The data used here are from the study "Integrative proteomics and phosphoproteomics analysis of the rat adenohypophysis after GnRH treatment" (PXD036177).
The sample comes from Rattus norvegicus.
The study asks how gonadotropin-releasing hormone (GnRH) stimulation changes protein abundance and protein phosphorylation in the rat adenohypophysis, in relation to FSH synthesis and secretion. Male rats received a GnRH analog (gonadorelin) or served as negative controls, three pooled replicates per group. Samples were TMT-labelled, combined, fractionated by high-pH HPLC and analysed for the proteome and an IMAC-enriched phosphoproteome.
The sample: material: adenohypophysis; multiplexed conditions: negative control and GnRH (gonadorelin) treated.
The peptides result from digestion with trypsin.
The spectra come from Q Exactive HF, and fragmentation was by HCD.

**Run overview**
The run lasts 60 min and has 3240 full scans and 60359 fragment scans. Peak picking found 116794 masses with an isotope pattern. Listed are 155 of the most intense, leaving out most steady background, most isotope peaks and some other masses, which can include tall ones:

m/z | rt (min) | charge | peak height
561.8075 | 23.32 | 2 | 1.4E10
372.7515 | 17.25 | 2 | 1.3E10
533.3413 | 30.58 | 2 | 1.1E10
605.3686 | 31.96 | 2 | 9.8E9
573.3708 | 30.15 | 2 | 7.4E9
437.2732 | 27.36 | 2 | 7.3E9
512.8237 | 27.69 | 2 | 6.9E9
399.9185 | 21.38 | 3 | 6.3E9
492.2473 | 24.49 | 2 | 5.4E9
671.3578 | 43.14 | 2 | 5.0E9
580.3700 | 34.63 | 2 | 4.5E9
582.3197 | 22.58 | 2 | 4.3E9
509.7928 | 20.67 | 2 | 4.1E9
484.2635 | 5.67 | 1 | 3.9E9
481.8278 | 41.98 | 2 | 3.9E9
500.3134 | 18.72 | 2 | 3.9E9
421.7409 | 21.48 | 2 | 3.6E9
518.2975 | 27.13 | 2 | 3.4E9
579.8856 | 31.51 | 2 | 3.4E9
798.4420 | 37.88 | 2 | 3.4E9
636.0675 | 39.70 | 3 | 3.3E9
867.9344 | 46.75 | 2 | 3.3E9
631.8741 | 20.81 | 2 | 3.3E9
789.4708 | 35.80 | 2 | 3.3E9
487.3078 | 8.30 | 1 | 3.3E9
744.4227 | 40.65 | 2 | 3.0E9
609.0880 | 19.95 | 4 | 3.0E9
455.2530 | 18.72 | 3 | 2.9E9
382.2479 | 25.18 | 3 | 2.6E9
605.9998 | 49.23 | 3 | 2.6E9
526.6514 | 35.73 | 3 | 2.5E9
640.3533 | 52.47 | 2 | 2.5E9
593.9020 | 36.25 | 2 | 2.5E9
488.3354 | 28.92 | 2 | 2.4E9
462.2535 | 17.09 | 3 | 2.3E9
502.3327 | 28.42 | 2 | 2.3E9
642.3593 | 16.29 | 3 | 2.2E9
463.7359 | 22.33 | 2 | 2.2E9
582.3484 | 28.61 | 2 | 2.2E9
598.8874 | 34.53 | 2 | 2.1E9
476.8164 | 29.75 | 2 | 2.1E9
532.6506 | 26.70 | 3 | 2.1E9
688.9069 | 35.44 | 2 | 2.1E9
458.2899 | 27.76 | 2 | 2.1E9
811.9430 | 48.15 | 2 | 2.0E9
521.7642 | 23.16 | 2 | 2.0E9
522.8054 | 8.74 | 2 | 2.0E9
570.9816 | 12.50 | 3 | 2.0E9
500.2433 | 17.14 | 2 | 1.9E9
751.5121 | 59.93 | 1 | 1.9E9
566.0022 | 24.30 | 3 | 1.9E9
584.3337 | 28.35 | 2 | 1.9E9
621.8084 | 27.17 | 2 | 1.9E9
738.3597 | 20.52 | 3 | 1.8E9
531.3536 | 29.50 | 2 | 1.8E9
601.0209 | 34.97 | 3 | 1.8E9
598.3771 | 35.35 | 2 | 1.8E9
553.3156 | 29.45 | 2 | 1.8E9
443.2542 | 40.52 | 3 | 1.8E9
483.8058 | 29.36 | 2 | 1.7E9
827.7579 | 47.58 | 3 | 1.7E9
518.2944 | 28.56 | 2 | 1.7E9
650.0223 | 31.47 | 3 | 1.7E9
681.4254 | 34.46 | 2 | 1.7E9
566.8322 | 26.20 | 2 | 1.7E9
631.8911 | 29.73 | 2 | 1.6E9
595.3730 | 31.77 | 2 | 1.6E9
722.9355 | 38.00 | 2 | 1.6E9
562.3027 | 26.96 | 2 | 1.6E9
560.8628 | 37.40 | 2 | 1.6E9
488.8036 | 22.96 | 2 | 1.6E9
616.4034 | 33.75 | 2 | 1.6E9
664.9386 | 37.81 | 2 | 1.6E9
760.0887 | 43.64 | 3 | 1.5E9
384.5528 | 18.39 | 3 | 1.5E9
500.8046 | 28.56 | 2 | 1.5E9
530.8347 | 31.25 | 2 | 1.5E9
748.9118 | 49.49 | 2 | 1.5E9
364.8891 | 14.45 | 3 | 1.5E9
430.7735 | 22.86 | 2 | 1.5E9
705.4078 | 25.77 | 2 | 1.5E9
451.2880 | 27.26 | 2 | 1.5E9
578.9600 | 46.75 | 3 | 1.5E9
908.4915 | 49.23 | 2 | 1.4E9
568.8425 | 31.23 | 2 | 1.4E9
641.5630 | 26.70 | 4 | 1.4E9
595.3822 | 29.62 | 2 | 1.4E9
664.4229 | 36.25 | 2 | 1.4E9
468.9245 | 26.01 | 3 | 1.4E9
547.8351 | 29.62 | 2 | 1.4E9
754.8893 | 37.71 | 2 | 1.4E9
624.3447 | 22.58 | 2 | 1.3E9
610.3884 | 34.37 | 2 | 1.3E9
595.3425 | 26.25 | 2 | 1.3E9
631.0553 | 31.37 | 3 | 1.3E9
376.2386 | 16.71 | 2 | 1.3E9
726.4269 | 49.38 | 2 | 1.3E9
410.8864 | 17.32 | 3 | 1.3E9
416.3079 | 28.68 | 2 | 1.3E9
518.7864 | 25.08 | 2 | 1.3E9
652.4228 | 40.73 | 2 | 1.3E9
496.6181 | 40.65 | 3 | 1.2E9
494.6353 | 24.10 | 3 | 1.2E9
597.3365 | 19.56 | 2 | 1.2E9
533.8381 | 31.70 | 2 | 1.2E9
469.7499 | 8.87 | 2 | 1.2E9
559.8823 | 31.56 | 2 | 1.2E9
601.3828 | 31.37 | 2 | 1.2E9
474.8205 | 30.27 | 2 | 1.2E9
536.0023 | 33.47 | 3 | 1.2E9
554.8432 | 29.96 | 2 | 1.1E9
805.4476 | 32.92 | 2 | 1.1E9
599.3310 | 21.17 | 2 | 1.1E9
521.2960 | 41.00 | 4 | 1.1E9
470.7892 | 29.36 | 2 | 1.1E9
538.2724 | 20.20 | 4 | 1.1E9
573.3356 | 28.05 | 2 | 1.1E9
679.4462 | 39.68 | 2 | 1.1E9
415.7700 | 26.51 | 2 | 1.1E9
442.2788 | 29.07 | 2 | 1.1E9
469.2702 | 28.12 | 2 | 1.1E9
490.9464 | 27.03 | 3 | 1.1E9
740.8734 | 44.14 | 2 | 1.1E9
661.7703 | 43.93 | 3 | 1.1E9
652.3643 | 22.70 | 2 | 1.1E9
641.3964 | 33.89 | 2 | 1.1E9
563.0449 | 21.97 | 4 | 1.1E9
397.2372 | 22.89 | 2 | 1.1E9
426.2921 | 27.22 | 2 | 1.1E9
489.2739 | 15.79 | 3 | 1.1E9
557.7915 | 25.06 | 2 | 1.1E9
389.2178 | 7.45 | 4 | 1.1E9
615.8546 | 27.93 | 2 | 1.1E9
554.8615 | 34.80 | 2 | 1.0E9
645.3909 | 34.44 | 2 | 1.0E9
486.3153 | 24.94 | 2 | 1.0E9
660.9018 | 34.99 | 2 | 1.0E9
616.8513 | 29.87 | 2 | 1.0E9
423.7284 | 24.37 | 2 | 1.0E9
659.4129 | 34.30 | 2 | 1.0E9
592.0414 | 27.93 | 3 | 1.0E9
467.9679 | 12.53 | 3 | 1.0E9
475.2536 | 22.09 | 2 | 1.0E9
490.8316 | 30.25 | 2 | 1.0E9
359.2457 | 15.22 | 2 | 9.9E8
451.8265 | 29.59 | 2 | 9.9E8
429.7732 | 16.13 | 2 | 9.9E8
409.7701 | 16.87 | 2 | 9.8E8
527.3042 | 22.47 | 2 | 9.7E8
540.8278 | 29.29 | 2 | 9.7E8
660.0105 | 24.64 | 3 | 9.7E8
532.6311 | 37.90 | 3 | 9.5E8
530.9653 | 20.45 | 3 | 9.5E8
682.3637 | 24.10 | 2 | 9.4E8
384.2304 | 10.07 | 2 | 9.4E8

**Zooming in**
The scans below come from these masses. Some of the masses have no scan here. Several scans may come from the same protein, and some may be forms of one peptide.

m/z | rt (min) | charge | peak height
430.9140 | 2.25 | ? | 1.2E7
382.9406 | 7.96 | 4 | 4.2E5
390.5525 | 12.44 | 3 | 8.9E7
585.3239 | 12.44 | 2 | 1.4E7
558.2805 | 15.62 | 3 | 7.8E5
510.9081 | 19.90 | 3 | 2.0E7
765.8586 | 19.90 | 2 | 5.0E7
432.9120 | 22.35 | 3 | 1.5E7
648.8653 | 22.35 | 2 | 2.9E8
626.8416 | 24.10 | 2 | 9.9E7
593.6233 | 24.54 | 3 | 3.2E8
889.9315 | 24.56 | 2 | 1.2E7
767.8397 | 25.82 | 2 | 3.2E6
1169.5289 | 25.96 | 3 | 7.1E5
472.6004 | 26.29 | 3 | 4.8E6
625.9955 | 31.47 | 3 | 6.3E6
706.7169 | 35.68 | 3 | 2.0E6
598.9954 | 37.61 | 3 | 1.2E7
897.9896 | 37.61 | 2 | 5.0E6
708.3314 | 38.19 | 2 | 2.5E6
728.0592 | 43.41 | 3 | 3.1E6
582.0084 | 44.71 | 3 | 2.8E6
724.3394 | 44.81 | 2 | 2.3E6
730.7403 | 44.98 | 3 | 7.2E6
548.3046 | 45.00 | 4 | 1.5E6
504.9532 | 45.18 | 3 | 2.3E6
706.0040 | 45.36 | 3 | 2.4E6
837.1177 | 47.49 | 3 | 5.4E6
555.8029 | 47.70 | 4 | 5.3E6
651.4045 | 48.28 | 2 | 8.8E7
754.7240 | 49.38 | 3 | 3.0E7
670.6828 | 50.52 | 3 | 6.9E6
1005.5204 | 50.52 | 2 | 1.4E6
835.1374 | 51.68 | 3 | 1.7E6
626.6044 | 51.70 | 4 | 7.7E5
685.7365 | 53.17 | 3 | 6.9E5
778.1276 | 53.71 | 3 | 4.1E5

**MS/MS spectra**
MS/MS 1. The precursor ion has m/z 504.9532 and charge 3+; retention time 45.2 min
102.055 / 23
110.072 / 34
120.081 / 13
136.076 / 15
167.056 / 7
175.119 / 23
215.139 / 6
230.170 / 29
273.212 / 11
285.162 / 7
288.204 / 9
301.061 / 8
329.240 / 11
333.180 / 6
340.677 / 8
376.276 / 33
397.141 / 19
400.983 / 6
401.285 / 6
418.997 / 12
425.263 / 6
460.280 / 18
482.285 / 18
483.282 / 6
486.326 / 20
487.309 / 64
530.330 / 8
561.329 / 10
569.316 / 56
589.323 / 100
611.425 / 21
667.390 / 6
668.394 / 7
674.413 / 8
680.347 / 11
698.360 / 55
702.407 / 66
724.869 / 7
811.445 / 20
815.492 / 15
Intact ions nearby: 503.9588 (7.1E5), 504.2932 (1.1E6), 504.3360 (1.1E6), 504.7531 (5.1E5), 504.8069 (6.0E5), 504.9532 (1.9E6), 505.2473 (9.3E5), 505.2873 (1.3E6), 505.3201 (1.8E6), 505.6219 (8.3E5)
Peak labels:
mz,ion
589.323,b3+
702.407,b4+
569.316,y5+
698.360,y6+
110.072,imm. H
230.170,intact tag
175.119,y1+
102.055,imm. E
811.445,y7+
482.285,y4+
460.280,b2+
815.492,b5+
680.347,y6-H2O+
329.240,b1+
561.329,a3+
288.204,y2+
340.677,y6-H2O++
674.413,a4+
285.162,y5++
425.263,y3+
Call: [+229.1629]-VMEILESGHLR
Confidence: 99%

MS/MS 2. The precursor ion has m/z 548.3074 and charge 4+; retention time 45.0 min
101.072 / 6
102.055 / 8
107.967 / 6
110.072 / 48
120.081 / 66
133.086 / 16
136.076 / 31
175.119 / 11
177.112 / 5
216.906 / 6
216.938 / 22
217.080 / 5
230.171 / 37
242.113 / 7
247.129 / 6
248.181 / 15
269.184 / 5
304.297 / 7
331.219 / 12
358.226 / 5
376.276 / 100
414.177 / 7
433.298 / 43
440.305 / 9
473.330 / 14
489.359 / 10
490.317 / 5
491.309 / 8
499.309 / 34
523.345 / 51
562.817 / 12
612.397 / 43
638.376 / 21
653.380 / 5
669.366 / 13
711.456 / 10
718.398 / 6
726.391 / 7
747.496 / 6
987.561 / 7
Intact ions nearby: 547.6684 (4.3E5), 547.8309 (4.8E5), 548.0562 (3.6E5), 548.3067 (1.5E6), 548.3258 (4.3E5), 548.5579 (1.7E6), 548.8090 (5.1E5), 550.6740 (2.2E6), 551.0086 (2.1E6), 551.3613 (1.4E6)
Peak labels:
mz,ion
376.276,y1+
120.081,imm. F
523.345,y2+
110.072,imm. H
612.397,b4+
230.171,intact tag
499.309,b3+
638.376,y3+
669.366,b10++
331.219,b1+
562.817,b8++
711.456,b5+
102.055,imm. E
987.561,b7+
414.177,int. FEH
726.391,b11++
217.080,int. TD
Call: [+229.1629]-TPALVFEHVNNTDFK[+229.1629]
Confidence: 99%

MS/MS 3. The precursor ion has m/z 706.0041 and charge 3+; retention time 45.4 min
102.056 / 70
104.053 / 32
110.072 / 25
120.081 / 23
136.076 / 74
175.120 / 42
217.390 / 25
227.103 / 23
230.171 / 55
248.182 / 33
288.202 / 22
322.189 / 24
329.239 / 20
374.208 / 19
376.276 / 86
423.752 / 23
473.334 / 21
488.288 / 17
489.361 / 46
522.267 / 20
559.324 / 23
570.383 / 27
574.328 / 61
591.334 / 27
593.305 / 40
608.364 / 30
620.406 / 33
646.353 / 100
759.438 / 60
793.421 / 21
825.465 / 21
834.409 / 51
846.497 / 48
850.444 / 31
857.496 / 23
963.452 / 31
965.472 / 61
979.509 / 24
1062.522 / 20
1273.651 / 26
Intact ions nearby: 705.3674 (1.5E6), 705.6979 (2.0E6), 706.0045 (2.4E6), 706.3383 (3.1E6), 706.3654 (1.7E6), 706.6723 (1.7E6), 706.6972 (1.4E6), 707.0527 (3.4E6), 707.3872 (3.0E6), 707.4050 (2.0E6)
Peak labels:
mz,ion
102.056,imm. E
574.328,b3+
965.472,y9+
230.171,intact tag
834.409,b5+
175.120,y1+
593.305,y5+
104.053,imm. M
963.452,b6+
850.444,y8+
322.189,y2+
120.081,imm. F
793.421,y7+
522.267,y4+
329.239,b1+
Call: [+229.1629]-VMNMEESTN[+0.9840]GSLAAEFR
Confidence: 99%

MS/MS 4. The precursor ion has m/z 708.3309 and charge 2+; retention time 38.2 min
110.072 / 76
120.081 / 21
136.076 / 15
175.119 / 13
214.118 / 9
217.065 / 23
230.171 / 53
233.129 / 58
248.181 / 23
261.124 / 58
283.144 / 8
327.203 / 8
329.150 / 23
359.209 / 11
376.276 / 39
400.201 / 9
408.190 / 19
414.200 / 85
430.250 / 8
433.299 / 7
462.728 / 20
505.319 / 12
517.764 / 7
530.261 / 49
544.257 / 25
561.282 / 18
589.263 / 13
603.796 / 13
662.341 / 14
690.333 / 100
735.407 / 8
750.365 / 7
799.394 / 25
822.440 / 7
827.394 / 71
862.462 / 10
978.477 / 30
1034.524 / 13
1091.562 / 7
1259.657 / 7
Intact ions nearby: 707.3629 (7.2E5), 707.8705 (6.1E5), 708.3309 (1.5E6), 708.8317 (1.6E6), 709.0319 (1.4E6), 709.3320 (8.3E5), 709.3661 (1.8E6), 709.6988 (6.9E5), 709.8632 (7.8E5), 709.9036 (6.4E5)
Peak labels:
mz,ion
690.333,b4+
414.200,b5++
110.072,imm. H
827.394,b5+
233.129,int. PY-CO
261.124,int. PY
230.171,intact tag
799.394,a5+
544.257,b7++
329.150,y2+
120.081,imm. F
462.728,b6++
408.190,int. PYF
136.076,imm. Y
662.341,a4+
589.263,y4+
359.209,b1+
430.250,b2+
Call: [+229.1629]-EAMEHPYFY
Confidence: 99%

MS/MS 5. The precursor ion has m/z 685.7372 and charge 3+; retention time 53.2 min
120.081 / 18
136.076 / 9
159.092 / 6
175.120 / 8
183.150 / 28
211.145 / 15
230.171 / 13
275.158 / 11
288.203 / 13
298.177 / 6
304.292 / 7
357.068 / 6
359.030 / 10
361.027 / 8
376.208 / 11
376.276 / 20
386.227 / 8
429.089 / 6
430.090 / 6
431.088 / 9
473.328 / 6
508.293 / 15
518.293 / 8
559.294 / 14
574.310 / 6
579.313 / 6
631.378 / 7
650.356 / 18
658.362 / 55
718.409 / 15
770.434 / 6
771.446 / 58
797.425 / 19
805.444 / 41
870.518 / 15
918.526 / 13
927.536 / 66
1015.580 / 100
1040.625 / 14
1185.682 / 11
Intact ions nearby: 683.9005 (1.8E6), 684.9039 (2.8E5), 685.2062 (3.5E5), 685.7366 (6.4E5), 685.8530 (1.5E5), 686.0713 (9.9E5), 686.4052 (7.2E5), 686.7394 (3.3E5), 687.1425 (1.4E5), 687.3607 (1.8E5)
Peak labels:
mz,ion
1015.580,y9+
927.536,b7+
771.446,b5+
658.362,b4+
805.444,y7+
183.150,int. LP-CO
211.145,int. LP
870.518,b6+
508.293,y9++
718.409,y6+
1040.625,b8+
559.294,b3+
918.526,y8+
230.171,intact tag
288.203,y2+
1185.682,y11+
175.120,y1+
518.293,y4+
631.378,y5+
298.177,int. PLS
Call: [+229.1629]-AEEVLVGLPLSSITEIR
Confidence: 99%

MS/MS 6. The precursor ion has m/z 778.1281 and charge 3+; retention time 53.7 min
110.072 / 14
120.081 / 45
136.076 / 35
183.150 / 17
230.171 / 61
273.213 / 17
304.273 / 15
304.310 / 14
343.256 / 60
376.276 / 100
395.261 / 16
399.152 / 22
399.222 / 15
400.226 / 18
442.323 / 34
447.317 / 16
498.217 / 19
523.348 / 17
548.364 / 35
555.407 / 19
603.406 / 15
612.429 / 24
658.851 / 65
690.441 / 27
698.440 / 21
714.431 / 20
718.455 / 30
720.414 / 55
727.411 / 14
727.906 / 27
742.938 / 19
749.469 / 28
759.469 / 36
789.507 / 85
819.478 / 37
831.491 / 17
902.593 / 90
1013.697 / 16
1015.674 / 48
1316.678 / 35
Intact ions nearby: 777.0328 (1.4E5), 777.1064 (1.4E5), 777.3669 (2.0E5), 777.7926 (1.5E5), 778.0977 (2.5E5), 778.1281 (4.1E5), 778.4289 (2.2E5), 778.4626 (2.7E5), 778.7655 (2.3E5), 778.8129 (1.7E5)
Peak labels:
mz,ion
376.276,y1+
902.593,b6+
789.507,b5+
658.851,y11++
230.171,intact tag
343.256,b1+
720.414,y5+
1015.674,b7+
819.478,y6+
136.076,imm. Y
1316.678,y11+
548.364,y3+
442.323,b2+
399.152,int. PN[+0.9840]GE
498.217,int. PN[+0.9840]GEV
555.407,b3+
447.317,y2+
Call: [+229.1629]-LVLYAILPN[+0.9840]GEVVGDTAK[+229.1629] selected as M+1
Confidence: 90%

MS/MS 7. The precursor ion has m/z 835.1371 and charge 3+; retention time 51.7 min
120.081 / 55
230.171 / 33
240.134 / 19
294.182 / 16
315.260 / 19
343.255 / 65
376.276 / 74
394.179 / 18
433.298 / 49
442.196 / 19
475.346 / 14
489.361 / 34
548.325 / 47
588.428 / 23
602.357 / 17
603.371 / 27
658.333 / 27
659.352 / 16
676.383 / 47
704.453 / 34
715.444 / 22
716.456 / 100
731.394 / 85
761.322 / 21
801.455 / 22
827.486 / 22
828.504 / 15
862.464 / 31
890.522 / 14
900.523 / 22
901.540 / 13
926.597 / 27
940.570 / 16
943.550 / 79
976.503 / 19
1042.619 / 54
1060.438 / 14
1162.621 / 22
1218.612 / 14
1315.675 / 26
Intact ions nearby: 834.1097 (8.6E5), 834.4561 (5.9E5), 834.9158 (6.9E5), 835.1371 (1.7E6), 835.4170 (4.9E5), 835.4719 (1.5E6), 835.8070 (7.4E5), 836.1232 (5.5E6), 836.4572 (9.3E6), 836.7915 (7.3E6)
Peak labels:
mz,ion
731.394,y12++
943.550,b6+
376.276,y1+
343.255,b1+
1042.619,b7+
489.361,y2+
230.171,intact tag
588.428,y3+
715.444,b4+
315.260,a1+
602.357,b3+
294.182,int. VPP
Call: [+229.1629]-IMQLLDVPPGEESGGYVIK[+229.1629]
Confidence: 90%
Probable co-eluting peptide: [+229.1629]-IPYLPITNFNQNWQDGK[+229.1629], charge 3, m/z 836.12; its peaks: y2+ 433.298, y3+ 548.325, b3+ 603.371, y4+ 676.383, b4+ 716.456, y5+ 862.464, b6+ 926.597, y6+ 976.503, y8+ 1218.612

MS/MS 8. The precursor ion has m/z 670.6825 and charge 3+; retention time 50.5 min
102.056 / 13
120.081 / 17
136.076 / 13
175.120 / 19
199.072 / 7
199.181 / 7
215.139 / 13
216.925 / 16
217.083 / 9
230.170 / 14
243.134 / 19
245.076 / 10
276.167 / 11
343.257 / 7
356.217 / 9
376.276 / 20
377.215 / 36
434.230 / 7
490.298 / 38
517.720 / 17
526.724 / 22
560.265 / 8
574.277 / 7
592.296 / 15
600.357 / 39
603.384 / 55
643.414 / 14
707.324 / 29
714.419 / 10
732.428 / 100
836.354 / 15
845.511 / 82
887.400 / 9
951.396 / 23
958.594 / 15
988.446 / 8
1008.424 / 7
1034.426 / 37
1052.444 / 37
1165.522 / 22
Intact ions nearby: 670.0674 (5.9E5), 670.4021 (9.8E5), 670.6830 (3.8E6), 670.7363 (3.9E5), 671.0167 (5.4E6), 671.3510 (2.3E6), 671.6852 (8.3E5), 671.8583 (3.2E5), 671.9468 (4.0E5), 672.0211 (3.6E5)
Peak labels:
mz,ion
732.428,y6+
845.511,y7+
603.384,y5+
490.298,y4+
1052.444,b8+
1034.426,b8-H2O+
377.215,y3+
707.324,b5+
951.396,b7+
1165.522,b9+
175.120,y1+
243.134,int. IE
592.296,b4+
958.594,y8+
230.170,intact tag
215.139,int. TL
102.056,imm. E
276.167,y2+
245.076,int. DE
714.419,y6-H2O+
217.083,int. TD
887.400,b7-CH4SO+
356.217,int. LIE
988.446,b8-CH4SO+
434.230,b2+
199.072,int. TD-H2O
Call: [+229.1629]-GM[+15.9949]GTDEDTLIEILTTR
Confidence: 99%

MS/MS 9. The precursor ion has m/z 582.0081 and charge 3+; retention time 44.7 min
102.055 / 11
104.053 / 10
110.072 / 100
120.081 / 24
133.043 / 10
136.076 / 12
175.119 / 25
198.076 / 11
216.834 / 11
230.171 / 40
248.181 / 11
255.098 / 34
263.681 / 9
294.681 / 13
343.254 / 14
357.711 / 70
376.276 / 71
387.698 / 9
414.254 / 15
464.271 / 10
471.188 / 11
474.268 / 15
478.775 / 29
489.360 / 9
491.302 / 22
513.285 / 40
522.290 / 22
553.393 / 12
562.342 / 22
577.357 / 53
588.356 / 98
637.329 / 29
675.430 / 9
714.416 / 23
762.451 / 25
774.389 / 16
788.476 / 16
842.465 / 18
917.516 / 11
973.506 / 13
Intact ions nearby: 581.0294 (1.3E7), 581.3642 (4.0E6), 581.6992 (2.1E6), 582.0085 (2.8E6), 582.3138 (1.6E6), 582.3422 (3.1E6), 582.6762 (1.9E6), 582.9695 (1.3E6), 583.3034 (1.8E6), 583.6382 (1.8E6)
Peak labels:
mz,ion
110.072,imm. H
588.356,y3+
376.276,y1+
357.711,b4++
577.357,b3+
230.171,intact tag
513.285,b7-H2O++
478.775,b6++
120.081,imm. F
714.416,b4+
522.290,b7++
491.302,y2+
788.476,y5+
414.254,b5++
294.681,y3++
102.055,imm. E
917.516,y6+
464.271,b2+
Call: [+229.1629]-SFLHLESLPDK[+229.1629]
Confidence: 99%
Probable co-eluting peptide: [+229.1629]-LPLC[+57.0215]EMHYALDR, charge 3, m/z 582.97; its peaks: y1+ 175.119, y4+ 474.268, b3+ 553.393, y5+ 637.329, y6+ 774.389, b5+ 842.465, b6+ 973.506

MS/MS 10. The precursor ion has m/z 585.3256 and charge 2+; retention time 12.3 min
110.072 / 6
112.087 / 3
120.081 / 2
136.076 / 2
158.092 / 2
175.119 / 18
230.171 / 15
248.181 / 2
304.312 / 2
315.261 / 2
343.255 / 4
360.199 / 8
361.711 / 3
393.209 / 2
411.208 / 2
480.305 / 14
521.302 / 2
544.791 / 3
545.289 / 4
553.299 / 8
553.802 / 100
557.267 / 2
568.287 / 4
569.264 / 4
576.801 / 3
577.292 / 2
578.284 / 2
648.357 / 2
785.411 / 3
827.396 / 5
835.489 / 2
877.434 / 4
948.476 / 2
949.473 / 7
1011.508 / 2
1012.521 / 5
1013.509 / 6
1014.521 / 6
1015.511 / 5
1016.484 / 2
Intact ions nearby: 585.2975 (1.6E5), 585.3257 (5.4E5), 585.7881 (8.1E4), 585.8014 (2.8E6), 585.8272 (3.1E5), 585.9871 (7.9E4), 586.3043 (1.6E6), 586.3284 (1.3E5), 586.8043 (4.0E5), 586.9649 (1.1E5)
Peak labels:
mz,ion
175.119,y1+
230.171,intact tag
480.305,b2+
110.072,imm. H
827.396,y6+
343.255,b1+
112.087,imm. R-NH3
576.801,precursor-NH3++
361.711,b4++
315.261,a1+
158.092,y1-NH3+
835.489,b5+
Call: [+229.1629]-LHQNIC[+57.0215]R
Confidence: 95%

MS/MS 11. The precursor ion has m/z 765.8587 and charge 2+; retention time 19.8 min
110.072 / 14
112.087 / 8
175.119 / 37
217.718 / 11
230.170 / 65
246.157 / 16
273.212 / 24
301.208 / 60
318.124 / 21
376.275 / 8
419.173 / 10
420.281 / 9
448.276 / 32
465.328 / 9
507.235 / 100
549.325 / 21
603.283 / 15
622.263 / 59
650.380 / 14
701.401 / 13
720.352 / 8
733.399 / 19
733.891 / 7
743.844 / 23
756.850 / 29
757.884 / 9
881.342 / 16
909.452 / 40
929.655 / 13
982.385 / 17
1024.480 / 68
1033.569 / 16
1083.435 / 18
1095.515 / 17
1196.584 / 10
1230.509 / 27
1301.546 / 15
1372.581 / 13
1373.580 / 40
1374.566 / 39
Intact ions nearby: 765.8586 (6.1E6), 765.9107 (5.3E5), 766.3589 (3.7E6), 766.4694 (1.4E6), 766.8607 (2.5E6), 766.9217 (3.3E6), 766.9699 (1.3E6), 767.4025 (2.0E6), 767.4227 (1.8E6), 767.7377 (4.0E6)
Peak labels:
mz,ion
507.235,y4+
1024.480,b8+
230.170,intact tag
301.208,b1+
622.263,y5+
909.452,b7+
175.119,y1+
448.276,b2+
756.850,precursor-H2O++
1230.509,y11+
273.212,a1+
318.124,y2-NH3+
549.325,b3+
1083.435,y10+
1095.515,b9+
982.385,y9+
881.342,y8+
419.173,y3-NH3+
420.281,a2+
112.087,imm. R-NH3
Call: [+229.1629]-AFTTGSDDATC[+57.0215]R
Confidence: 99%

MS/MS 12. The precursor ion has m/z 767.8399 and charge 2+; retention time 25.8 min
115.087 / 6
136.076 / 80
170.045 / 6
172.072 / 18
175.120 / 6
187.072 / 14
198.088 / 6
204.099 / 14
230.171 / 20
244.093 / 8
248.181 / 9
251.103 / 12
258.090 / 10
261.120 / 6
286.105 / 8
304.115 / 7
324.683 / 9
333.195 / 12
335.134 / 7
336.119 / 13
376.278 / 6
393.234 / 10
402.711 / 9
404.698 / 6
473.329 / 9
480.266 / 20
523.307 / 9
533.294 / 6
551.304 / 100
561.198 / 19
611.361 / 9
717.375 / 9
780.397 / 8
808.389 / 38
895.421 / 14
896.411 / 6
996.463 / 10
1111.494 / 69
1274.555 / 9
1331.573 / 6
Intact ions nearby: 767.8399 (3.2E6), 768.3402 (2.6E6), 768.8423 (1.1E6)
Peak labels:
mz,ion
551.304,b3+
136.076,imm. Y
1111.494,b8+
808.389,b5+
480.266,b2+
230.171,intact tag
561.198,int. PC[+57.0215]STD
172.072,int. GN
204.099,y2+
895.421,b6+
187.072,y2-NH3+
336.119,int. DYG
996.463,b7+
393.234,b1+
258.090,int. PC[+57.0215]
1274.555,b9+
523.307,a3+
286.105,int. STD-H2O
780.397,a5+
244.093,y3-NH3+
335.134,int. YGN
304.115,int. STD
261.120,y3+
533.294,b3-H2O+
1331.573,b10+
Call: [+229.1629]-YSAPC[+57.0215]STDYGNA
Confidence: 99%

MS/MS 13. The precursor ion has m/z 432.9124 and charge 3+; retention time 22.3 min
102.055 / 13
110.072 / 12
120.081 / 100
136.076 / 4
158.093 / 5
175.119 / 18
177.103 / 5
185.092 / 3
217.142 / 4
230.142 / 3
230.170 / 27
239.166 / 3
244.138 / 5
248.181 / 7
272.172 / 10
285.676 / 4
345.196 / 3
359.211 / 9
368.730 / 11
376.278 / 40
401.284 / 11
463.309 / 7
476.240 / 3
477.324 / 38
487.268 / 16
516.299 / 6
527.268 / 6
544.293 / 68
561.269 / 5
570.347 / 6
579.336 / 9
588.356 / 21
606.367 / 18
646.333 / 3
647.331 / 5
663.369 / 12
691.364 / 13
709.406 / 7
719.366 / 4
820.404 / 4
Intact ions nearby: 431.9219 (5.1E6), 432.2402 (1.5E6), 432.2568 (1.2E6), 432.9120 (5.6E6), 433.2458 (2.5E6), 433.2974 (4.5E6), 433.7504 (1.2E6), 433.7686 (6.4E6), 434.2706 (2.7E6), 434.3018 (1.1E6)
Peak labels:
mz,ion
120.081,imm. F
544.293,b3+
376.278,y1+
477.324,y2+
230.170,intact tag
588.356,y3-H2O+
606.367,y3+
487.268,b2+
691.364,b4+
102.055,imm. E
663.369,a4+
359.211,b1+
516.299,a3+
527.268,b3-NH3+
820.404,b5+
239.166,y2++
Call: [+229.1629]-EQGFETK[+229.1629]
Confidence: 99%

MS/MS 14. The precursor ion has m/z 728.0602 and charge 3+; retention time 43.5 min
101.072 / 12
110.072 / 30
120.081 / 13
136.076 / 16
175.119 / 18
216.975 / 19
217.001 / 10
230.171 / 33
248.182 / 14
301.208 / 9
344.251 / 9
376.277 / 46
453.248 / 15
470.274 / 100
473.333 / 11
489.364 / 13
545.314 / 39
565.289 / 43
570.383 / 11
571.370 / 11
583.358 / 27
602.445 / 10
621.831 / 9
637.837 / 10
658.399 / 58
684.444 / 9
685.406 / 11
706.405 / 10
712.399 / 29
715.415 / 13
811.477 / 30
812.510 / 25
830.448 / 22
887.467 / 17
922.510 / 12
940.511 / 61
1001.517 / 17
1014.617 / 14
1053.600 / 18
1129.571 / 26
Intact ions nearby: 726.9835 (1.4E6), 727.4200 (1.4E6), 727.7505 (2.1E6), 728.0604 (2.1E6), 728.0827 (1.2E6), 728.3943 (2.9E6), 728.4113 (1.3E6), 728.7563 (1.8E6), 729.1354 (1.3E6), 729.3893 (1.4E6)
Peak labels:
mz,ion
470.274,y4+
940.511,y8+
658.399,b4+
545.314,b3+
230.171,intact tag
712.399,y6+
583.358,y5+
1129.571,b9+
830.448,b6+
1053.600,y9+
175.119,y1+
1001.517,b8+
887.467,b7+
453.248,y4-NH3+
715.415,b5+
101.072,imm. Q
922.510,y8-H2O+
Call: [+229.1629]-SEVIGDGNQIEVEIPPTR
Confidence: 99%

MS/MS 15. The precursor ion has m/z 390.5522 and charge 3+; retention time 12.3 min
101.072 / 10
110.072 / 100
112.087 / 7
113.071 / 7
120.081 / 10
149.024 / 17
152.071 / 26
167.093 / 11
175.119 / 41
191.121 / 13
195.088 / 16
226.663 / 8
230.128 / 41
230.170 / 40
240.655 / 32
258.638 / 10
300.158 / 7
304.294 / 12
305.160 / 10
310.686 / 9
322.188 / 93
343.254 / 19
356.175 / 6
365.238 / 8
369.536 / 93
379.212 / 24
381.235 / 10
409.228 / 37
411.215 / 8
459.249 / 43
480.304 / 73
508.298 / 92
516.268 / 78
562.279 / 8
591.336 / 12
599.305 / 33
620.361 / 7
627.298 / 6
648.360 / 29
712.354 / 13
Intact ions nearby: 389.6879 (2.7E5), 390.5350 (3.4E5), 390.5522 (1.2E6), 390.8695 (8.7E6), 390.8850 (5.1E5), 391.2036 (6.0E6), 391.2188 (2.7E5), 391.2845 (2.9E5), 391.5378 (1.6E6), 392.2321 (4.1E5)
The same neutral mass as scan 10, at another charge and at about the same time. Recurring here: that scan's b1+, b2+ and y1+.
Peak labels:
mz,ion
110.072,imm. H
480.304,b2+
175.119,y1+
230.170,intact tag
343.254,b1+
591.336,b3-NH3+
101.072,imm. Q
562.279,y4+
112.087,imm. R-NH3
Call: [+229.1629]-LHQNIC[+57.0215]R
Confidence: 95%

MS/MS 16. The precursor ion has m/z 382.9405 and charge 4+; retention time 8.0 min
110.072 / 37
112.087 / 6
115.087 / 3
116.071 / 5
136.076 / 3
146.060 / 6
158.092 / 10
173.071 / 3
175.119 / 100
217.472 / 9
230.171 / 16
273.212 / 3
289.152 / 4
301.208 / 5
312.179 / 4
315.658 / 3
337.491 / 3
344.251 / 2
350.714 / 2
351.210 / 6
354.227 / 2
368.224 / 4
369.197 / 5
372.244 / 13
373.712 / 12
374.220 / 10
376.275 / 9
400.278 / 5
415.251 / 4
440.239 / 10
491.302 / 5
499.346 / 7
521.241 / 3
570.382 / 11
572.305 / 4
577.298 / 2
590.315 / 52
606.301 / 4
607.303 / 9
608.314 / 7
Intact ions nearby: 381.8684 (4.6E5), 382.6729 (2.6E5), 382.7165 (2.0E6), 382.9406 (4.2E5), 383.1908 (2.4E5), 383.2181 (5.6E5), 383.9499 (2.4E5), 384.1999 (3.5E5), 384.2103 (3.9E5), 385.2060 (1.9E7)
Peak labels:
mz,ion
110.072,imm. H
230.171,intact tag
376.275,y1+
491.302,y2+
521.241,b2+
Call: [+229.1629]-MC[+57.0215]HENHDK[+229.1629]
Confidence: 90%
Probable co-eluting peptide: [+229.1629]-VAVAHAGHR, charge 3, m/z 382.89; its peaks: y1+ 175.119, y2+ 312.179, y3+ 369.197, b2+ 400.278, y4+ 440.239, b3+ 499.346, b4+ 570.382, y5+ 577.298

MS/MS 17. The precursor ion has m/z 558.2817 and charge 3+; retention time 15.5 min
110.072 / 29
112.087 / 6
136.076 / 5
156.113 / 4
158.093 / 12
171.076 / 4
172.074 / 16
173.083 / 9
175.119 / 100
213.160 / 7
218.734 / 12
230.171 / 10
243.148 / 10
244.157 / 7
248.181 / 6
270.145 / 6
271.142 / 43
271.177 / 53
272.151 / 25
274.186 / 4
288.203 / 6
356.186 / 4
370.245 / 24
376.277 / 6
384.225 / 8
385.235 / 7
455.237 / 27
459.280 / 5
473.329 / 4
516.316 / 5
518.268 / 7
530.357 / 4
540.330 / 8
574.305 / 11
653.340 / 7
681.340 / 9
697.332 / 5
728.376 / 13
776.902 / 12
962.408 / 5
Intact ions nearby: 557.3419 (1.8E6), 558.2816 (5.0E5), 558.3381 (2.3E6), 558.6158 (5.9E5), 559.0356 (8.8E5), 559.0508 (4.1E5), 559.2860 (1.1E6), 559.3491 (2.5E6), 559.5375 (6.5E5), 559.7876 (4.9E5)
Peak labels: -
Call: no reliable match

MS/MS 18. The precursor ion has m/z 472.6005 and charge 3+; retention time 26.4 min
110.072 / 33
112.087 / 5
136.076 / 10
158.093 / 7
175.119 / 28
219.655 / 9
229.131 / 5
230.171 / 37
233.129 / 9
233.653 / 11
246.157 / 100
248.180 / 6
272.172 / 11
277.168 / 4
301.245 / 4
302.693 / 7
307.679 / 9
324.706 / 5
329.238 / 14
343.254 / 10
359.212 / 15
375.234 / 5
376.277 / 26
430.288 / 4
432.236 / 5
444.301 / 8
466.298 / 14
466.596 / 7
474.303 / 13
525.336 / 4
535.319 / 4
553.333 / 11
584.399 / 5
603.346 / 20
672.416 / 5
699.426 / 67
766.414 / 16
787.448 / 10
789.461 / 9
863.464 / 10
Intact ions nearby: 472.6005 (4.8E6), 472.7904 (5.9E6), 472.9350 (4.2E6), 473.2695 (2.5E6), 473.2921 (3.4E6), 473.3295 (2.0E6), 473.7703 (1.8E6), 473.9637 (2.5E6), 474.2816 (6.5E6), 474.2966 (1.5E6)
Peak labels:
mz,ion
230.171,intact tag
110.072,imm. H
175.119,y1+
603.346,y5+
766.414,y6+
329.238,b1+
466.298,b2+
474.303,y4+
233.653,b2++
553.333,b3+
863.464,y7+
136.076,imm. Y
158.093,y1-NH3+
466.596,precursor-H2O+++
375.234,y3+
432.236,y7++
112.087,imm. R-NH3
277.168,b3++
301.245,a1+
535.319,b3-H2O+
525.336,a3+
Call: [+229.1629]-VHSPYEVSIR
Confidence: 99%

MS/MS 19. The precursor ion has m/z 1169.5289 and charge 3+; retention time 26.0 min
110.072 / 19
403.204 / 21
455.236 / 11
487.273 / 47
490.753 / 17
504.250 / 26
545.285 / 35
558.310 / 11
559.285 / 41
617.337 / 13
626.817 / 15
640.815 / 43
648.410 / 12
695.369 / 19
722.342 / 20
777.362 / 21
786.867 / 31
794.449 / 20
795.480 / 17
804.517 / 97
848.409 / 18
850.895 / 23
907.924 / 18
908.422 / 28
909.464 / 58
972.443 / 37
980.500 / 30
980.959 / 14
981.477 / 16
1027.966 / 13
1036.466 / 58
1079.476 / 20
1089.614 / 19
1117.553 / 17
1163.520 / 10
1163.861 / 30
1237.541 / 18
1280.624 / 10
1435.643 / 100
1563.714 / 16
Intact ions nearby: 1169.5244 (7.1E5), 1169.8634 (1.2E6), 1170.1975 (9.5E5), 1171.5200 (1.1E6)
Peak labels:
mz,ion
1435.643,y14+
909.464,b7+
1036.466,b16++
487.273,b3+
640.815,b10++
559.285,b9++
972.443,b15++
786.867,b12++
980.500,b8+
1163.861,precursor-NH3+++
908.422,b14++ isotope
504.250,y5+
850.895,b13++
777.362,y7+
403.204,y4+
722.342,b11++
794.449,b6+
1079.476,y10+
695.369,b5+
110.072,imm. H
1237.541,y12+
907.924,b14++
848.409,y8+
1117.553,b9+
490.753,b8++
1563.714,y15+
1027.966,b16-NH3++
617.337,y6+
558.310,b4+
455.236,b7++
1163.520,precursor-H2O+++
1280.624,b10+
Call: [+229.1629]-AADAHVDAHYYEQNEQPTGTC[+57.0215]AAC[+57.0215]ITGGNR
Confidence: 99%

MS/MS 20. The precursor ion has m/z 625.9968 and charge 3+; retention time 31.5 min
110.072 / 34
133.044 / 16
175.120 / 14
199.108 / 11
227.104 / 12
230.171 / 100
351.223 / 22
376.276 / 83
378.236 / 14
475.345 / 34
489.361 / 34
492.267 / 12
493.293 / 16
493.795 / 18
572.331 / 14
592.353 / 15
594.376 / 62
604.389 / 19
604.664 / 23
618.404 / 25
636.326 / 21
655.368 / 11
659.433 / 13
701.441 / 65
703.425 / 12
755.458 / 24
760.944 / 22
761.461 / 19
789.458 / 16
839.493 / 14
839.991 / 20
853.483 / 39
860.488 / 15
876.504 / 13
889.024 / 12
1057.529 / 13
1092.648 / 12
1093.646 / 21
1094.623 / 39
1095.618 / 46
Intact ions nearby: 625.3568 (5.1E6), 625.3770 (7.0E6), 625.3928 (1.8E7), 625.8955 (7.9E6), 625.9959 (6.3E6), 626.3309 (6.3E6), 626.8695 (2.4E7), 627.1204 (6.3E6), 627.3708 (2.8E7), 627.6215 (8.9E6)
Peak labels:
mz,ion
230.171,intact tag
376.276,y1+
489.361,y2+
110.072,imm. H
618.404,y3+
755.458,y4+
604.664,precursor-CH4SO+++
133.044,imm. C(cam)
378.236,y4++
572.331,b3+
1057.529,b7-CH4SO+
655.368,b4-CH4SO+
Call: [+229.1629]-DQVM[+15.9949]C[+57.0215]IEHEIK[+229.1629]
Confidence: 99%

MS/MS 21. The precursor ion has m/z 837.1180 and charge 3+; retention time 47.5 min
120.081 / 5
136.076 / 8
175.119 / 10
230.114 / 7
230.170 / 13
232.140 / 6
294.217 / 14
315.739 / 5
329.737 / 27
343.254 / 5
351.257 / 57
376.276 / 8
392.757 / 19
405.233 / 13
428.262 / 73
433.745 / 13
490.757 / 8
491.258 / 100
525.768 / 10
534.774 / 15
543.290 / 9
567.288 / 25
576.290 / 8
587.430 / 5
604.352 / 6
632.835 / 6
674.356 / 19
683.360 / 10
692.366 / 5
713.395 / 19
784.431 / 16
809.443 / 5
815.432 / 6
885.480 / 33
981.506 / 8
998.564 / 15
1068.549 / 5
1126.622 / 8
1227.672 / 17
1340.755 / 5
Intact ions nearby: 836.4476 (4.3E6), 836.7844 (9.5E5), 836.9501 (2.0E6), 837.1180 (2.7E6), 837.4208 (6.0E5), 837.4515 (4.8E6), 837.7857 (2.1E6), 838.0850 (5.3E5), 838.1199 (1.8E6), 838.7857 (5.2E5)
Peak labels:
mz,ion
491.258,b5++
428.262,y4+
885.480,y9+
329.737,b2++
713.395,y7+
1227.672,y12+
784.431,y8+
998.564,y10+
534.774,b6++
294.217,b1++
433.745,b4++
405.233,b3++
230.170,intact tag
525.768,b6-H2O++
683.360,b9-H2O++
175.119,y1+
543.290,y5+
576.290,b7-H2O++
981.506,b5+
1126.622,y11+
230.114,int. TQ
632.835,b8-H2O++
232.140,y2+
1340.755,y13+
1068.549,b6+
587.430,b1+
692.366,b9++
Call: [+229.1629]-K[+229.1629]AC[+47.9847]GDSTLTQITAGLDPVGR
Confidence: 90%

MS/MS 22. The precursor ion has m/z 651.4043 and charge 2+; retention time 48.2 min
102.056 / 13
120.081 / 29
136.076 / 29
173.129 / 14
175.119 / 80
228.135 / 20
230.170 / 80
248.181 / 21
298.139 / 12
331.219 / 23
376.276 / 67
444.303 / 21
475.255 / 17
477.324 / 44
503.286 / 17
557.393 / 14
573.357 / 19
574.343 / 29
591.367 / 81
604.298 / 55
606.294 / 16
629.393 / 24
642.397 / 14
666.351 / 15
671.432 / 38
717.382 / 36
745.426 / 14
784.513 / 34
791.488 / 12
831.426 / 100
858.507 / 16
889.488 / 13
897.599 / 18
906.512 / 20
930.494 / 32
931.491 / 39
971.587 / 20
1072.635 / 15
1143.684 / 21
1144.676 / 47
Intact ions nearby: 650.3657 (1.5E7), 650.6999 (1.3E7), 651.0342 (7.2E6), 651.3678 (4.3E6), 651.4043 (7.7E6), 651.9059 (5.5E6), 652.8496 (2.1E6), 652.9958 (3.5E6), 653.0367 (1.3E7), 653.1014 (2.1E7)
Peak labels:
mz,ion
175.119,y1+
230.170,intact tag
671.432,b4+
784.513,b5+
331.219,b1+
444.303,b2+
971.587,y8+
897.599,b6+
858.507,y7+
642.397,precursor-H2O++
745.426,y6+
557.393,b3+
102.056,imm. E
Call: [+229.1629]-TLINILTER
Confidence: 99%

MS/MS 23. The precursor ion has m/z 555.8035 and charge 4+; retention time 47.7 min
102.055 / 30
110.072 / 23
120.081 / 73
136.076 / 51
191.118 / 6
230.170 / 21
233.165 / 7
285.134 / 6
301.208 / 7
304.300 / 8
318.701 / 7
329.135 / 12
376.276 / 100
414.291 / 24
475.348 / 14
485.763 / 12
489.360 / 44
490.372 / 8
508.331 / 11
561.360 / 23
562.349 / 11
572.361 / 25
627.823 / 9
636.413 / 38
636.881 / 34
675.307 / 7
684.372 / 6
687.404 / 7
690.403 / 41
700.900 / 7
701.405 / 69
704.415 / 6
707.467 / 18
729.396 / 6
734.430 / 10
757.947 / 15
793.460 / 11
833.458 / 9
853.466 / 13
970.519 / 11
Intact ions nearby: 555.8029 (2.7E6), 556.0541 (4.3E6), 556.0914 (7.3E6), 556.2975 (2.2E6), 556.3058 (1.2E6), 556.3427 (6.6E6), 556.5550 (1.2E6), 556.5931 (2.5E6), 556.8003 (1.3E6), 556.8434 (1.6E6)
Peak labels:
mz,ion
376.276,y1+
120.081,imm. F
136.076,imm. Y
690.403,b4+
102.055,imm. E
572.361,y3-H2O+
414.291,b2+
561.360,b3+
110.072,imm. H
230.170,intact tag
475.348,y2+
853.466,b5+
485.763,y6++
970.519,y6+
833.458,y5+
627.823,y8++
301.208,b1+
684.372,y9++
704.415,y4+
285.134,int. FH
Call: [+229.1629]-ALFEYIFHHENDVK[+229.1629]
Confidence: 99%

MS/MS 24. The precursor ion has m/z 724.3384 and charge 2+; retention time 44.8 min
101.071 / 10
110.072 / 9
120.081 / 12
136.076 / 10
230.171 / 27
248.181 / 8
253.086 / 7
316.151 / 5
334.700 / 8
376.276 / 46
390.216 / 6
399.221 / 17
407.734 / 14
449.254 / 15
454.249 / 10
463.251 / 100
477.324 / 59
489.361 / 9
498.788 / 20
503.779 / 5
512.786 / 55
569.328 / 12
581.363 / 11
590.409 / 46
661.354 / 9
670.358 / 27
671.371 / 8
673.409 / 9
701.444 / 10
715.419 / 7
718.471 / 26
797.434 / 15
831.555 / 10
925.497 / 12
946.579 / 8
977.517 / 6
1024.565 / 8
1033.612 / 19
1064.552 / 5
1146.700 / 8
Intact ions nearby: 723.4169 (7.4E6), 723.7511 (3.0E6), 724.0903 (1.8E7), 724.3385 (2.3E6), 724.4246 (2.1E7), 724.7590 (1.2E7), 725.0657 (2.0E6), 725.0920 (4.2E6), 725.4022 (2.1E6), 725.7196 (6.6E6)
Peak labels:
mz,ion
230.171,intact tag
120.081,imm. F
715.419,b5+
253.086,y2+
977.517,b7+
1064.552,b8+
Call: [+229.1629]-IVGSEFDSMM[+15.9949]S
Confidence: 50%
Runners-up: [+229.1629]-IVGSEFDSM[+15.9949]MS, 10%

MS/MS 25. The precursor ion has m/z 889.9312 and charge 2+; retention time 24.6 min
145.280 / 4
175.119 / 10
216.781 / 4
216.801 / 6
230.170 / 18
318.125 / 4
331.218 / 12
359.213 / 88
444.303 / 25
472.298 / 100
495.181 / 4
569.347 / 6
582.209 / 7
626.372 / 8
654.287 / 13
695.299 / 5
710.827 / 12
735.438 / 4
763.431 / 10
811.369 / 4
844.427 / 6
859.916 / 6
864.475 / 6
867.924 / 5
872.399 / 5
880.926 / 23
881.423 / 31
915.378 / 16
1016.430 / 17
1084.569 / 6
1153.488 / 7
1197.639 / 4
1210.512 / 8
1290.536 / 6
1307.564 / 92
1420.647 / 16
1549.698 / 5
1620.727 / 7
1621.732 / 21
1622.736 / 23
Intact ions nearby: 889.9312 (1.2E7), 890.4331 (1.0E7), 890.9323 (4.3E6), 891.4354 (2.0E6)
Peak labels:
mz,ion
472.298,b2+
1307.564,y11+
359.213,b1+
881.423,precursor-NH3++
444.303,a2+
880.926,precursor-H2O++
230.170,intact tag
1016.430,y8+
1420.647,y12+
915.378,y7+
654.287,y11++
710.827,y12++
331.218,a1+
763.431,b5+
175.119,y1+
626.372,b4+
1210.512,y10+
582.209,y4+
1153.488,y9+
864.475,b6+
1084.569,b8+
569.347,b3+
1290.536,y11-NH3+
695.299,y5+
735.438,a5+
318.125,y2-NH3+
1197.639,b9+
495.181,y3+
Call: [+229.1629]-ELPGHTGYLSC[+57.0215]C[+57.0215]R
Confidence: 99%

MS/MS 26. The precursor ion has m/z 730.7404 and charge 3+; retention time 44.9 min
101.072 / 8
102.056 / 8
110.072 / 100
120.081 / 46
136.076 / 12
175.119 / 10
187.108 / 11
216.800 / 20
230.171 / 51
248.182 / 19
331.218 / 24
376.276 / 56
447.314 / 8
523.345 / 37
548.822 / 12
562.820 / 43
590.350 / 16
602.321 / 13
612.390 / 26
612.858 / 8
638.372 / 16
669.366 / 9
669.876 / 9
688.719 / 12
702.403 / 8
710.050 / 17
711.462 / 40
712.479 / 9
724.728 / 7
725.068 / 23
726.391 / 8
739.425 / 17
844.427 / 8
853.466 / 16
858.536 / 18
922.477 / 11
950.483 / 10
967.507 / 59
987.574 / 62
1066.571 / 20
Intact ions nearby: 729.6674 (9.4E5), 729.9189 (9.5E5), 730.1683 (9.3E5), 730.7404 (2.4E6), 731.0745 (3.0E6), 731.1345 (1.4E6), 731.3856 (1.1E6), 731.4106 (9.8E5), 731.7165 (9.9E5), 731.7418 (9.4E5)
The same neutral mass as scan 2, in a different charge state and at about the same time. Recurring here: scan 2's b4+, b5+, b7+, b8++, b11++, y1+, y2+ and y3+.
Peak labels:
mz,ion
110.072,imm. H
987.574,b7+
967.507,y6+
376.276,y1+
230.171,intact tag
120.081,imm. F
562.820,b8++
711.462,b5+
523.345,y2+
612.390,b4+
331.218,b1+
725.068,precursor-NH3+++
1066.571,y7+
858.536,b6+
739.425,y4+
853.466,y5+
638.372,y3+
602.321,y8++
950.483,y6-NH3+
726.391,b11++
102.056,imm. E
724.728,precursor-H2O+++
Call: [+229.1629]-TPALVFEHVNNTDFK[+229.1629]
Confidence: 99%

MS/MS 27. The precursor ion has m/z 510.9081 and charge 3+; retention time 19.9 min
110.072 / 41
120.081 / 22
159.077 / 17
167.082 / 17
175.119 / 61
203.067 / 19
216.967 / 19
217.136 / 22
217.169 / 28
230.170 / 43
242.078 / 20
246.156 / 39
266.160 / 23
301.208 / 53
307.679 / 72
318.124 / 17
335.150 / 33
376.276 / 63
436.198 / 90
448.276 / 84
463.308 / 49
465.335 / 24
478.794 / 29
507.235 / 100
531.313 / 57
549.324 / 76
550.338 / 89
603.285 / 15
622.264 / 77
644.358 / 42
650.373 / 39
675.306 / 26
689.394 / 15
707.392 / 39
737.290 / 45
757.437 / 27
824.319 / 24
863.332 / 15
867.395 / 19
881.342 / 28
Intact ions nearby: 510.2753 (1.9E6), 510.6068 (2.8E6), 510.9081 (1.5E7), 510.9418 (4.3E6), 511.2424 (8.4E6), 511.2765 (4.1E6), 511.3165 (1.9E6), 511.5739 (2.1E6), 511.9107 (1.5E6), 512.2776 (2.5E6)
The same neutral mass as scan 11, at another charge and at about the same time. The peaks in common include scan 11's b1+, b2+, b3+, y1+, y4+, y5+ and y8+.
Peak labels:
mz,ion
507.235,y4+
436.198,y3+
448.276,b2+
622.264,y5+
549.324,b3+
175.119,y1+
531.313,b3-H2O+
301.208,b1+
737.290,y6+
230.170,intact tag
650.373,b4+
707.392,b5+
335.150,y2+
881.342,y8+
824.319,y7+
120.081,imm. F
203.067,int. SD
318.124,y2-NH3+
159.077,int. TG
863.332,y8-H2O+
Call: [+229.1629]-AFTTGSDDATC[+57.0215]R
Confidence: 99%

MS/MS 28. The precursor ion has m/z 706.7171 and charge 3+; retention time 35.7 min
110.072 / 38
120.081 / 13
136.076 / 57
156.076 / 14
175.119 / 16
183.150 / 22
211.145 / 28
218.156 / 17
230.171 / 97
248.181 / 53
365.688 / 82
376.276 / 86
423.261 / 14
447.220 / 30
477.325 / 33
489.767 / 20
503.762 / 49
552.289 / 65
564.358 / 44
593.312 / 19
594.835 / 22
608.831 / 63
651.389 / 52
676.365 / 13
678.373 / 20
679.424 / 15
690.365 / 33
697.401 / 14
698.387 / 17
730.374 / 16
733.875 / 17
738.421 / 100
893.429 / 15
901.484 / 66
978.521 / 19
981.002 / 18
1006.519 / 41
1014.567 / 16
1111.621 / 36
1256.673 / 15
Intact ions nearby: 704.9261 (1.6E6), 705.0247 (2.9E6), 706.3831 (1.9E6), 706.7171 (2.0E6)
Peak labels:
mz,ion
738.421,y5+
230.171,intact tag
376.276,y1+
365.688,b4++
901.484,y6+
552.289,b7++
608.831,b8++
136.076,imm. Y
651.389,y4+
503.762,b6++
564.358,y3+
1006.519,b6+
1111.621,y8+
477.325,y2+
690.365,b9++
447.220,b5++
211.145,int. LP
183.150,int. LP-CO
978.521,a6+
733.875,b10++
1014.567,y7+
730.374,b4+
893.429,b5+
Call: [+229.1629]-DRNDYLPLYSSSTK[+229.1629] selected as M+1
Confidence: 99%

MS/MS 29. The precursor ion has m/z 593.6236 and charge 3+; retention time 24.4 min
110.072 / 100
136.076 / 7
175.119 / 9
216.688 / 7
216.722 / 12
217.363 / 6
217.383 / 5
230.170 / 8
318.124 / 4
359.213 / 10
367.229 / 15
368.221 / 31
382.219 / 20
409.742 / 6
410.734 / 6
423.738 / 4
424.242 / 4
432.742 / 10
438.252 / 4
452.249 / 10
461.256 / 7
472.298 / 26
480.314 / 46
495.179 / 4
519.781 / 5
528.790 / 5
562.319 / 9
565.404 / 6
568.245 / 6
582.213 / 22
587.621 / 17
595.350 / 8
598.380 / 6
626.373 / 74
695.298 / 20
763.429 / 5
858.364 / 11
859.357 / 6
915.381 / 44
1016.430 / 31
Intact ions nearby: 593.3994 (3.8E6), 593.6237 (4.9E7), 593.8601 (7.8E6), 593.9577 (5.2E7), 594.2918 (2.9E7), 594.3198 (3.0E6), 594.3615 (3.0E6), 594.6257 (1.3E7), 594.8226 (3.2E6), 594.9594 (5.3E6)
The same neutral mass as scan 25, at another charge and at about the same time. Recurring here: that scan's b4+, b5+, y1+, y3+, y4+, y5+, y7+ and y8+.
Peak labels:
mz,ion
110.072,imm. H
626.373,b4+
915.381,y7+
1016.430,y8+
472.298,b2+
582.213,y4+
695.298,y5+
382.219,b5++
587.621,precursor-H2O+++
858.364,y6+
359.213,b1+
432.742,b6++
452.249,b7-H2O++
175.119,y1+
230.170,intact tag
461.256,b7++
136.076,imm. Y
598.380,a4+
568.245,y9-H2O++
763.429,b5+
318.124,y2-NH3+
495.179,y3+
423.738,b6-H2O++
Call: [+229.1629]-ELPGHTGYLSC[+57.0215]C[+57.0215]R
Confidence: 99%

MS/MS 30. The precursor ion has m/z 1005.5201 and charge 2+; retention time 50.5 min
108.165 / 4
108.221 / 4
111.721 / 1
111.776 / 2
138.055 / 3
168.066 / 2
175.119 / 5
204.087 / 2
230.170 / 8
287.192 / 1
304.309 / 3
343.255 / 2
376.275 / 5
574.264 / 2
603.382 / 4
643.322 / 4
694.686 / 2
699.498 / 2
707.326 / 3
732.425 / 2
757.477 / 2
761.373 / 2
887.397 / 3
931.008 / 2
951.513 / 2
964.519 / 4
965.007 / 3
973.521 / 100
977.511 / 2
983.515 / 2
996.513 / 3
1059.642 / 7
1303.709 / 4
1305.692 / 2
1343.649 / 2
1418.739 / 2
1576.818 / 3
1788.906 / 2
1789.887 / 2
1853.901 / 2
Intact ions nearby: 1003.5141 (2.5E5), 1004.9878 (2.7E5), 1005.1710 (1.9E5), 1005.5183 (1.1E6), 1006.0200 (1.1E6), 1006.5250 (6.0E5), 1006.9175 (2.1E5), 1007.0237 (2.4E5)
The same neutral mass as scan 8, in a different charge state and at about the same time. Recurring here: that scan's b5+, y1+, y5+ and y6+.
Peak labels:
mz,ion
973.521,precursor-CH4SO++
230.170,intact tag
1059.642,y9+
175.119,y1+
643.322,b5-CH4SO+
603.382,y5+
1303.709,y11+
996.513,precursor-H2O++
887.397,b7-CH4SO+
707.326,b5+
1576.818,y14+
1343.649,b11-CH4SO+
1418.739,y12+
732.425,y6+
287.192,b1+
Call: [+229.1629]-GM[+15.9949]GTDEDTLIEILTTR
Confidence: 99%

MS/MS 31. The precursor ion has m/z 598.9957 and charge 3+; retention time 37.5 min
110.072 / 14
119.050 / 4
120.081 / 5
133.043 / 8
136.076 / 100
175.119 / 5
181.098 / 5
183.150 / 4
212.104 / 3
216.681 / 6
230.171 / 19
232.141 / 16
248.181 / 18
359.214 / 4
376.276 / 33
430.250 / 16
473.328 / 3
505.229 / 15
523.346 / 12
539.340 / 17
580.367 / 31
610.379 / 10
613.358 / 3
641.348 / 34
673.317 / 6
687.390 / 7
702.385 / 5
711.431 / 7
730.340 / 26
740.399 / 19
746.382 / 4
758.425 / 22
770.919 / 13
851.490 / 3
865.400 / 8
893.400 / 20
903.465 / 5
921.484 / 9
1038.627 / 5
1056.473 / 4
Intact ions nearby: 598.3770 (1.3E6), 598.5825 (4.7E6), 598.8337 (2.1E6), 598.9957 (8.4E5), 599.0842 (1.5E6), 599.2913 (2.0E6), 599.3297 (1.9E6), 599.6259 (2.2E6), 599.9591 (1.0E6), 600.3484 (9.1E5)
Peak labels:
mz,ion
136.076,imm. Y
376.276,y1+
758.425,b5+
230.171,intact tag
539.340,y2+
610.379,y3+
921.484,b6+
687.390,b4+
711.431,y4+
359.214,b1+
Call: [+229.1629]-EISQAYYTAYK[+229.1629]
Confidence: 99%

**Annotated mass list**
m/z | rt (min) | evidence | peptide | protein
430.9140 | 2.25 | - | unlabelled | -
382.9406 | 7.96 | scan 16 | [+229.1629]-MC[+57.0215]HENHDK[+229.1629] | Znf148
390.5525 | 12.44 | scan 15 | [+229.1629]-LHQNIC[+57.0215]R | Farsb
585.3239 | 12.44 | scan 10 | [+229.1629]-LHQNIC[+57.0215]R | Farsb
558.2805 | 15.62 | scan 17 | unlabelled | -
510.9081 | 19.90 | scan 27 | [+229.1629]-AFTTGSDDATC[+57.0215]R | Gnb2
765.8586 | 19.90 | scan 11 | [+229.1629]-AFTTGSDDATC[+57.0215]R | Gnb2
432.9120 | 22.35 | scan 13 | [+229.1629]-EQGFETK[+229.1629] | Adk
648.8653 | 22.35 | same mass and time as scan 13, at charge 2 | [+229.1629]-EQGFETK[+229.1629] | Adk
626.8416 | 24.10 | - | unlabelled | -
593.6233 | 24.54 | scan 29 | [+229.1629]-ELPGHTGYLSC[+57.0215]C[+57.0215]R | Gnb2 (or a close relative)
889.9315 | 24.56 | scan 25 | [+229.1629]-ELPGHTGYLSC[+57.0215]C[+57.0215]R | Gnb2 (or a close relative)
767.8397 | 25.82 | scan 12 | [+229.1629]-YSAPC[+57.0215]STDYGNA | A2m
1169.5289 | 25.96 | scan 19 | [+229.1629]-AADAHVDAHYYEQNEQPTGTC[+57.0215]AAC[+57.0215]ITGGNR | Adk
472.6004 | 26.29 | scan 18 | [+229.1629]-VHSPYEVSIR | Snap47
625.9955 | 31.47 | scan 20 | [+229.1629]-DQVM[+15.9949]C[+57.0215]IEHEIK[+229.1629] | Stat1
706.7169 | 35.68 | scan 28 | [+229.1629]-DRNDYLPLYSSSTK[+229.1629] selected as M+1 | Znf148
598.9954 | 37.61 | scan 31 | [+229.1629]-EISQAYYTAYK[+229.1629] | Anxa3
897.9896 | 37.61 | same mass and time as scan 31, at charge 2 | [+229.1629]-EISQAYYTAYK[+229.1629] | Anxa3
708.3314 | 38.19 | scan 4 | [+229.1629]-EAMEHPYFY | Csnk2a1
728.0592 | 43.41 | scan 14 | [+229.1629]-SEVIGDGNQIEVEIPPTR | Farsb
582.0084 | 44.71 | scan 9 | [+229.1629]-SFLHLESLPDK[+229.1629] | A2m
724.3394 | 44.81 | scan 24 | [+229.1629]-IVGSEFDSMM[+15.9949]S (only a guess) | Stat1, if the peptide is right
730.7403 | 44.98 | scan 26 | [+229.1629]-TPALVFEHVNNTDFK[+229.1629] | Csnk2a1
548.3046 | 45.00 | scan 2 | [+229.1629]-TPALVFEHVNNTDFK[+229.1629] | Csnk2a1
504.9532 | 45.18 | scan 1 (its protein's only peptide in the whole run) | [+229.1629]-VMEILESGHLR | Poll (rests on one peptide)
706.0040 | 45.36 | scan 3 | [+229.1629]-VMNMEESTN[+0.9840]GSLAAEFR | Stat1
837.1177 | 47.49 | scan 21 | [+229.1629]-K[+229.1629]AC[+47.9847]GDSTLTQITAGLDPVGR | Gnb2
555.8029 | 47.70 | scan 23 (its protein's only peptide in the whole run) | [+229.1629]-ALFEYIFHHENDVK[+229.1629] | Ttc8 (rests on one peptide)
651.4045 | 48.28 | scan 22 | [+229.1629]-TLINILTER | Anxa3
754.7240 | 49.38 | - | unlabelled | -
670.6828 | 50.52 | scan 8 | [+229.1629]-GM[+15.9949]GTDEDTLIEILTTR | Anxa3
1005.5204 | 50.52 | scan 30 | [+229.1629]-GM[+15.9949]GTDEDTLIEILTTR | Anxa3
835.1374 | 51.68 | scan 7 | [+229.1629]-IMQLLDVPPGEESGGYVIK[+229.1629] | Farsb
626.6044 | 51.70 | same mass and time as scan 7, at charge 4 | [+229.1629]-IMQLLDVPPGEESGGYVIK[+229.1629] | Farsb
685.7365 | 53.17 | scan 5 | [+229.1629]-AEEVLVGLPLSSITEIR | Snap47
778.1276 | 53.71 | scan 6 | [+229.1629]-LVLYAILPN[+0.9840]GEVVGDTAK[+229.1629] selected as M+1 | A2m

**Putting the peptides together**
- Scans 2, 4 and 26: 2 peptides of Casein kinase II subunit alpha (Csnk2a1, P19139). These scans cover residues 108-122 and 317-325 of its 391 residues.
- Scans 3 and 20: 2 peptides of Signal transducer and activator of transcription (Stat1, F1M9D6). These scans cover residues 151-161 and 389-405 of its 755 residues. Scan 24 may belong here too.
- Scans 5 and 18: 2 peptides of Synaptosomal-associated protein 47 (Snap47, Q6P6S0). These scans cover residues 41-57 and 260-269 of its 419 residues.
- Scans 6, 9 and 12: 3 peptides of Alpha-2-macroglobulin (A2m, P06238). These scans cover residues 460-470, 543-560 and 1461-1472 of its 1472 residues.
- Scans 7, 10, 14 and 15: 3 peptides of Phenylalanine--tRNA ligase beta subunit (Farsb, Q68FT7). These scans cover residues 146-152, 338-355 and 518-536 of its 589 residues.
- Scans 8, 22, 30 and 31: 3 peptides of Annexin A3 (Anxa3, P14669). These scans cover residues 41-49, 106-121 and 128-138 of its 324 residues.
- Scans 11, 21, 25, 27 and 29: 3 peptides of Guanine nucleotide-binding protein G(I)/G(S)/G(T) subunit beta-2 (Gnb2, P54313). These scans cover residues 23-42, 138-150 and 240-251 of its 340 residues. 1 of the peptides could also come from a close relative.
- Scans 13 and 19: 2 peptides of Adenosine kinase (Adk, Q64640). These scans cover residues 119-148 and 249-255 of its 361 residues.
- Scans 16 and 28: 2 peptides of Zinc finger protein 148 (Znf148, Q62806). These scans cover residues 276-283 and 341-354 of its 794 residues.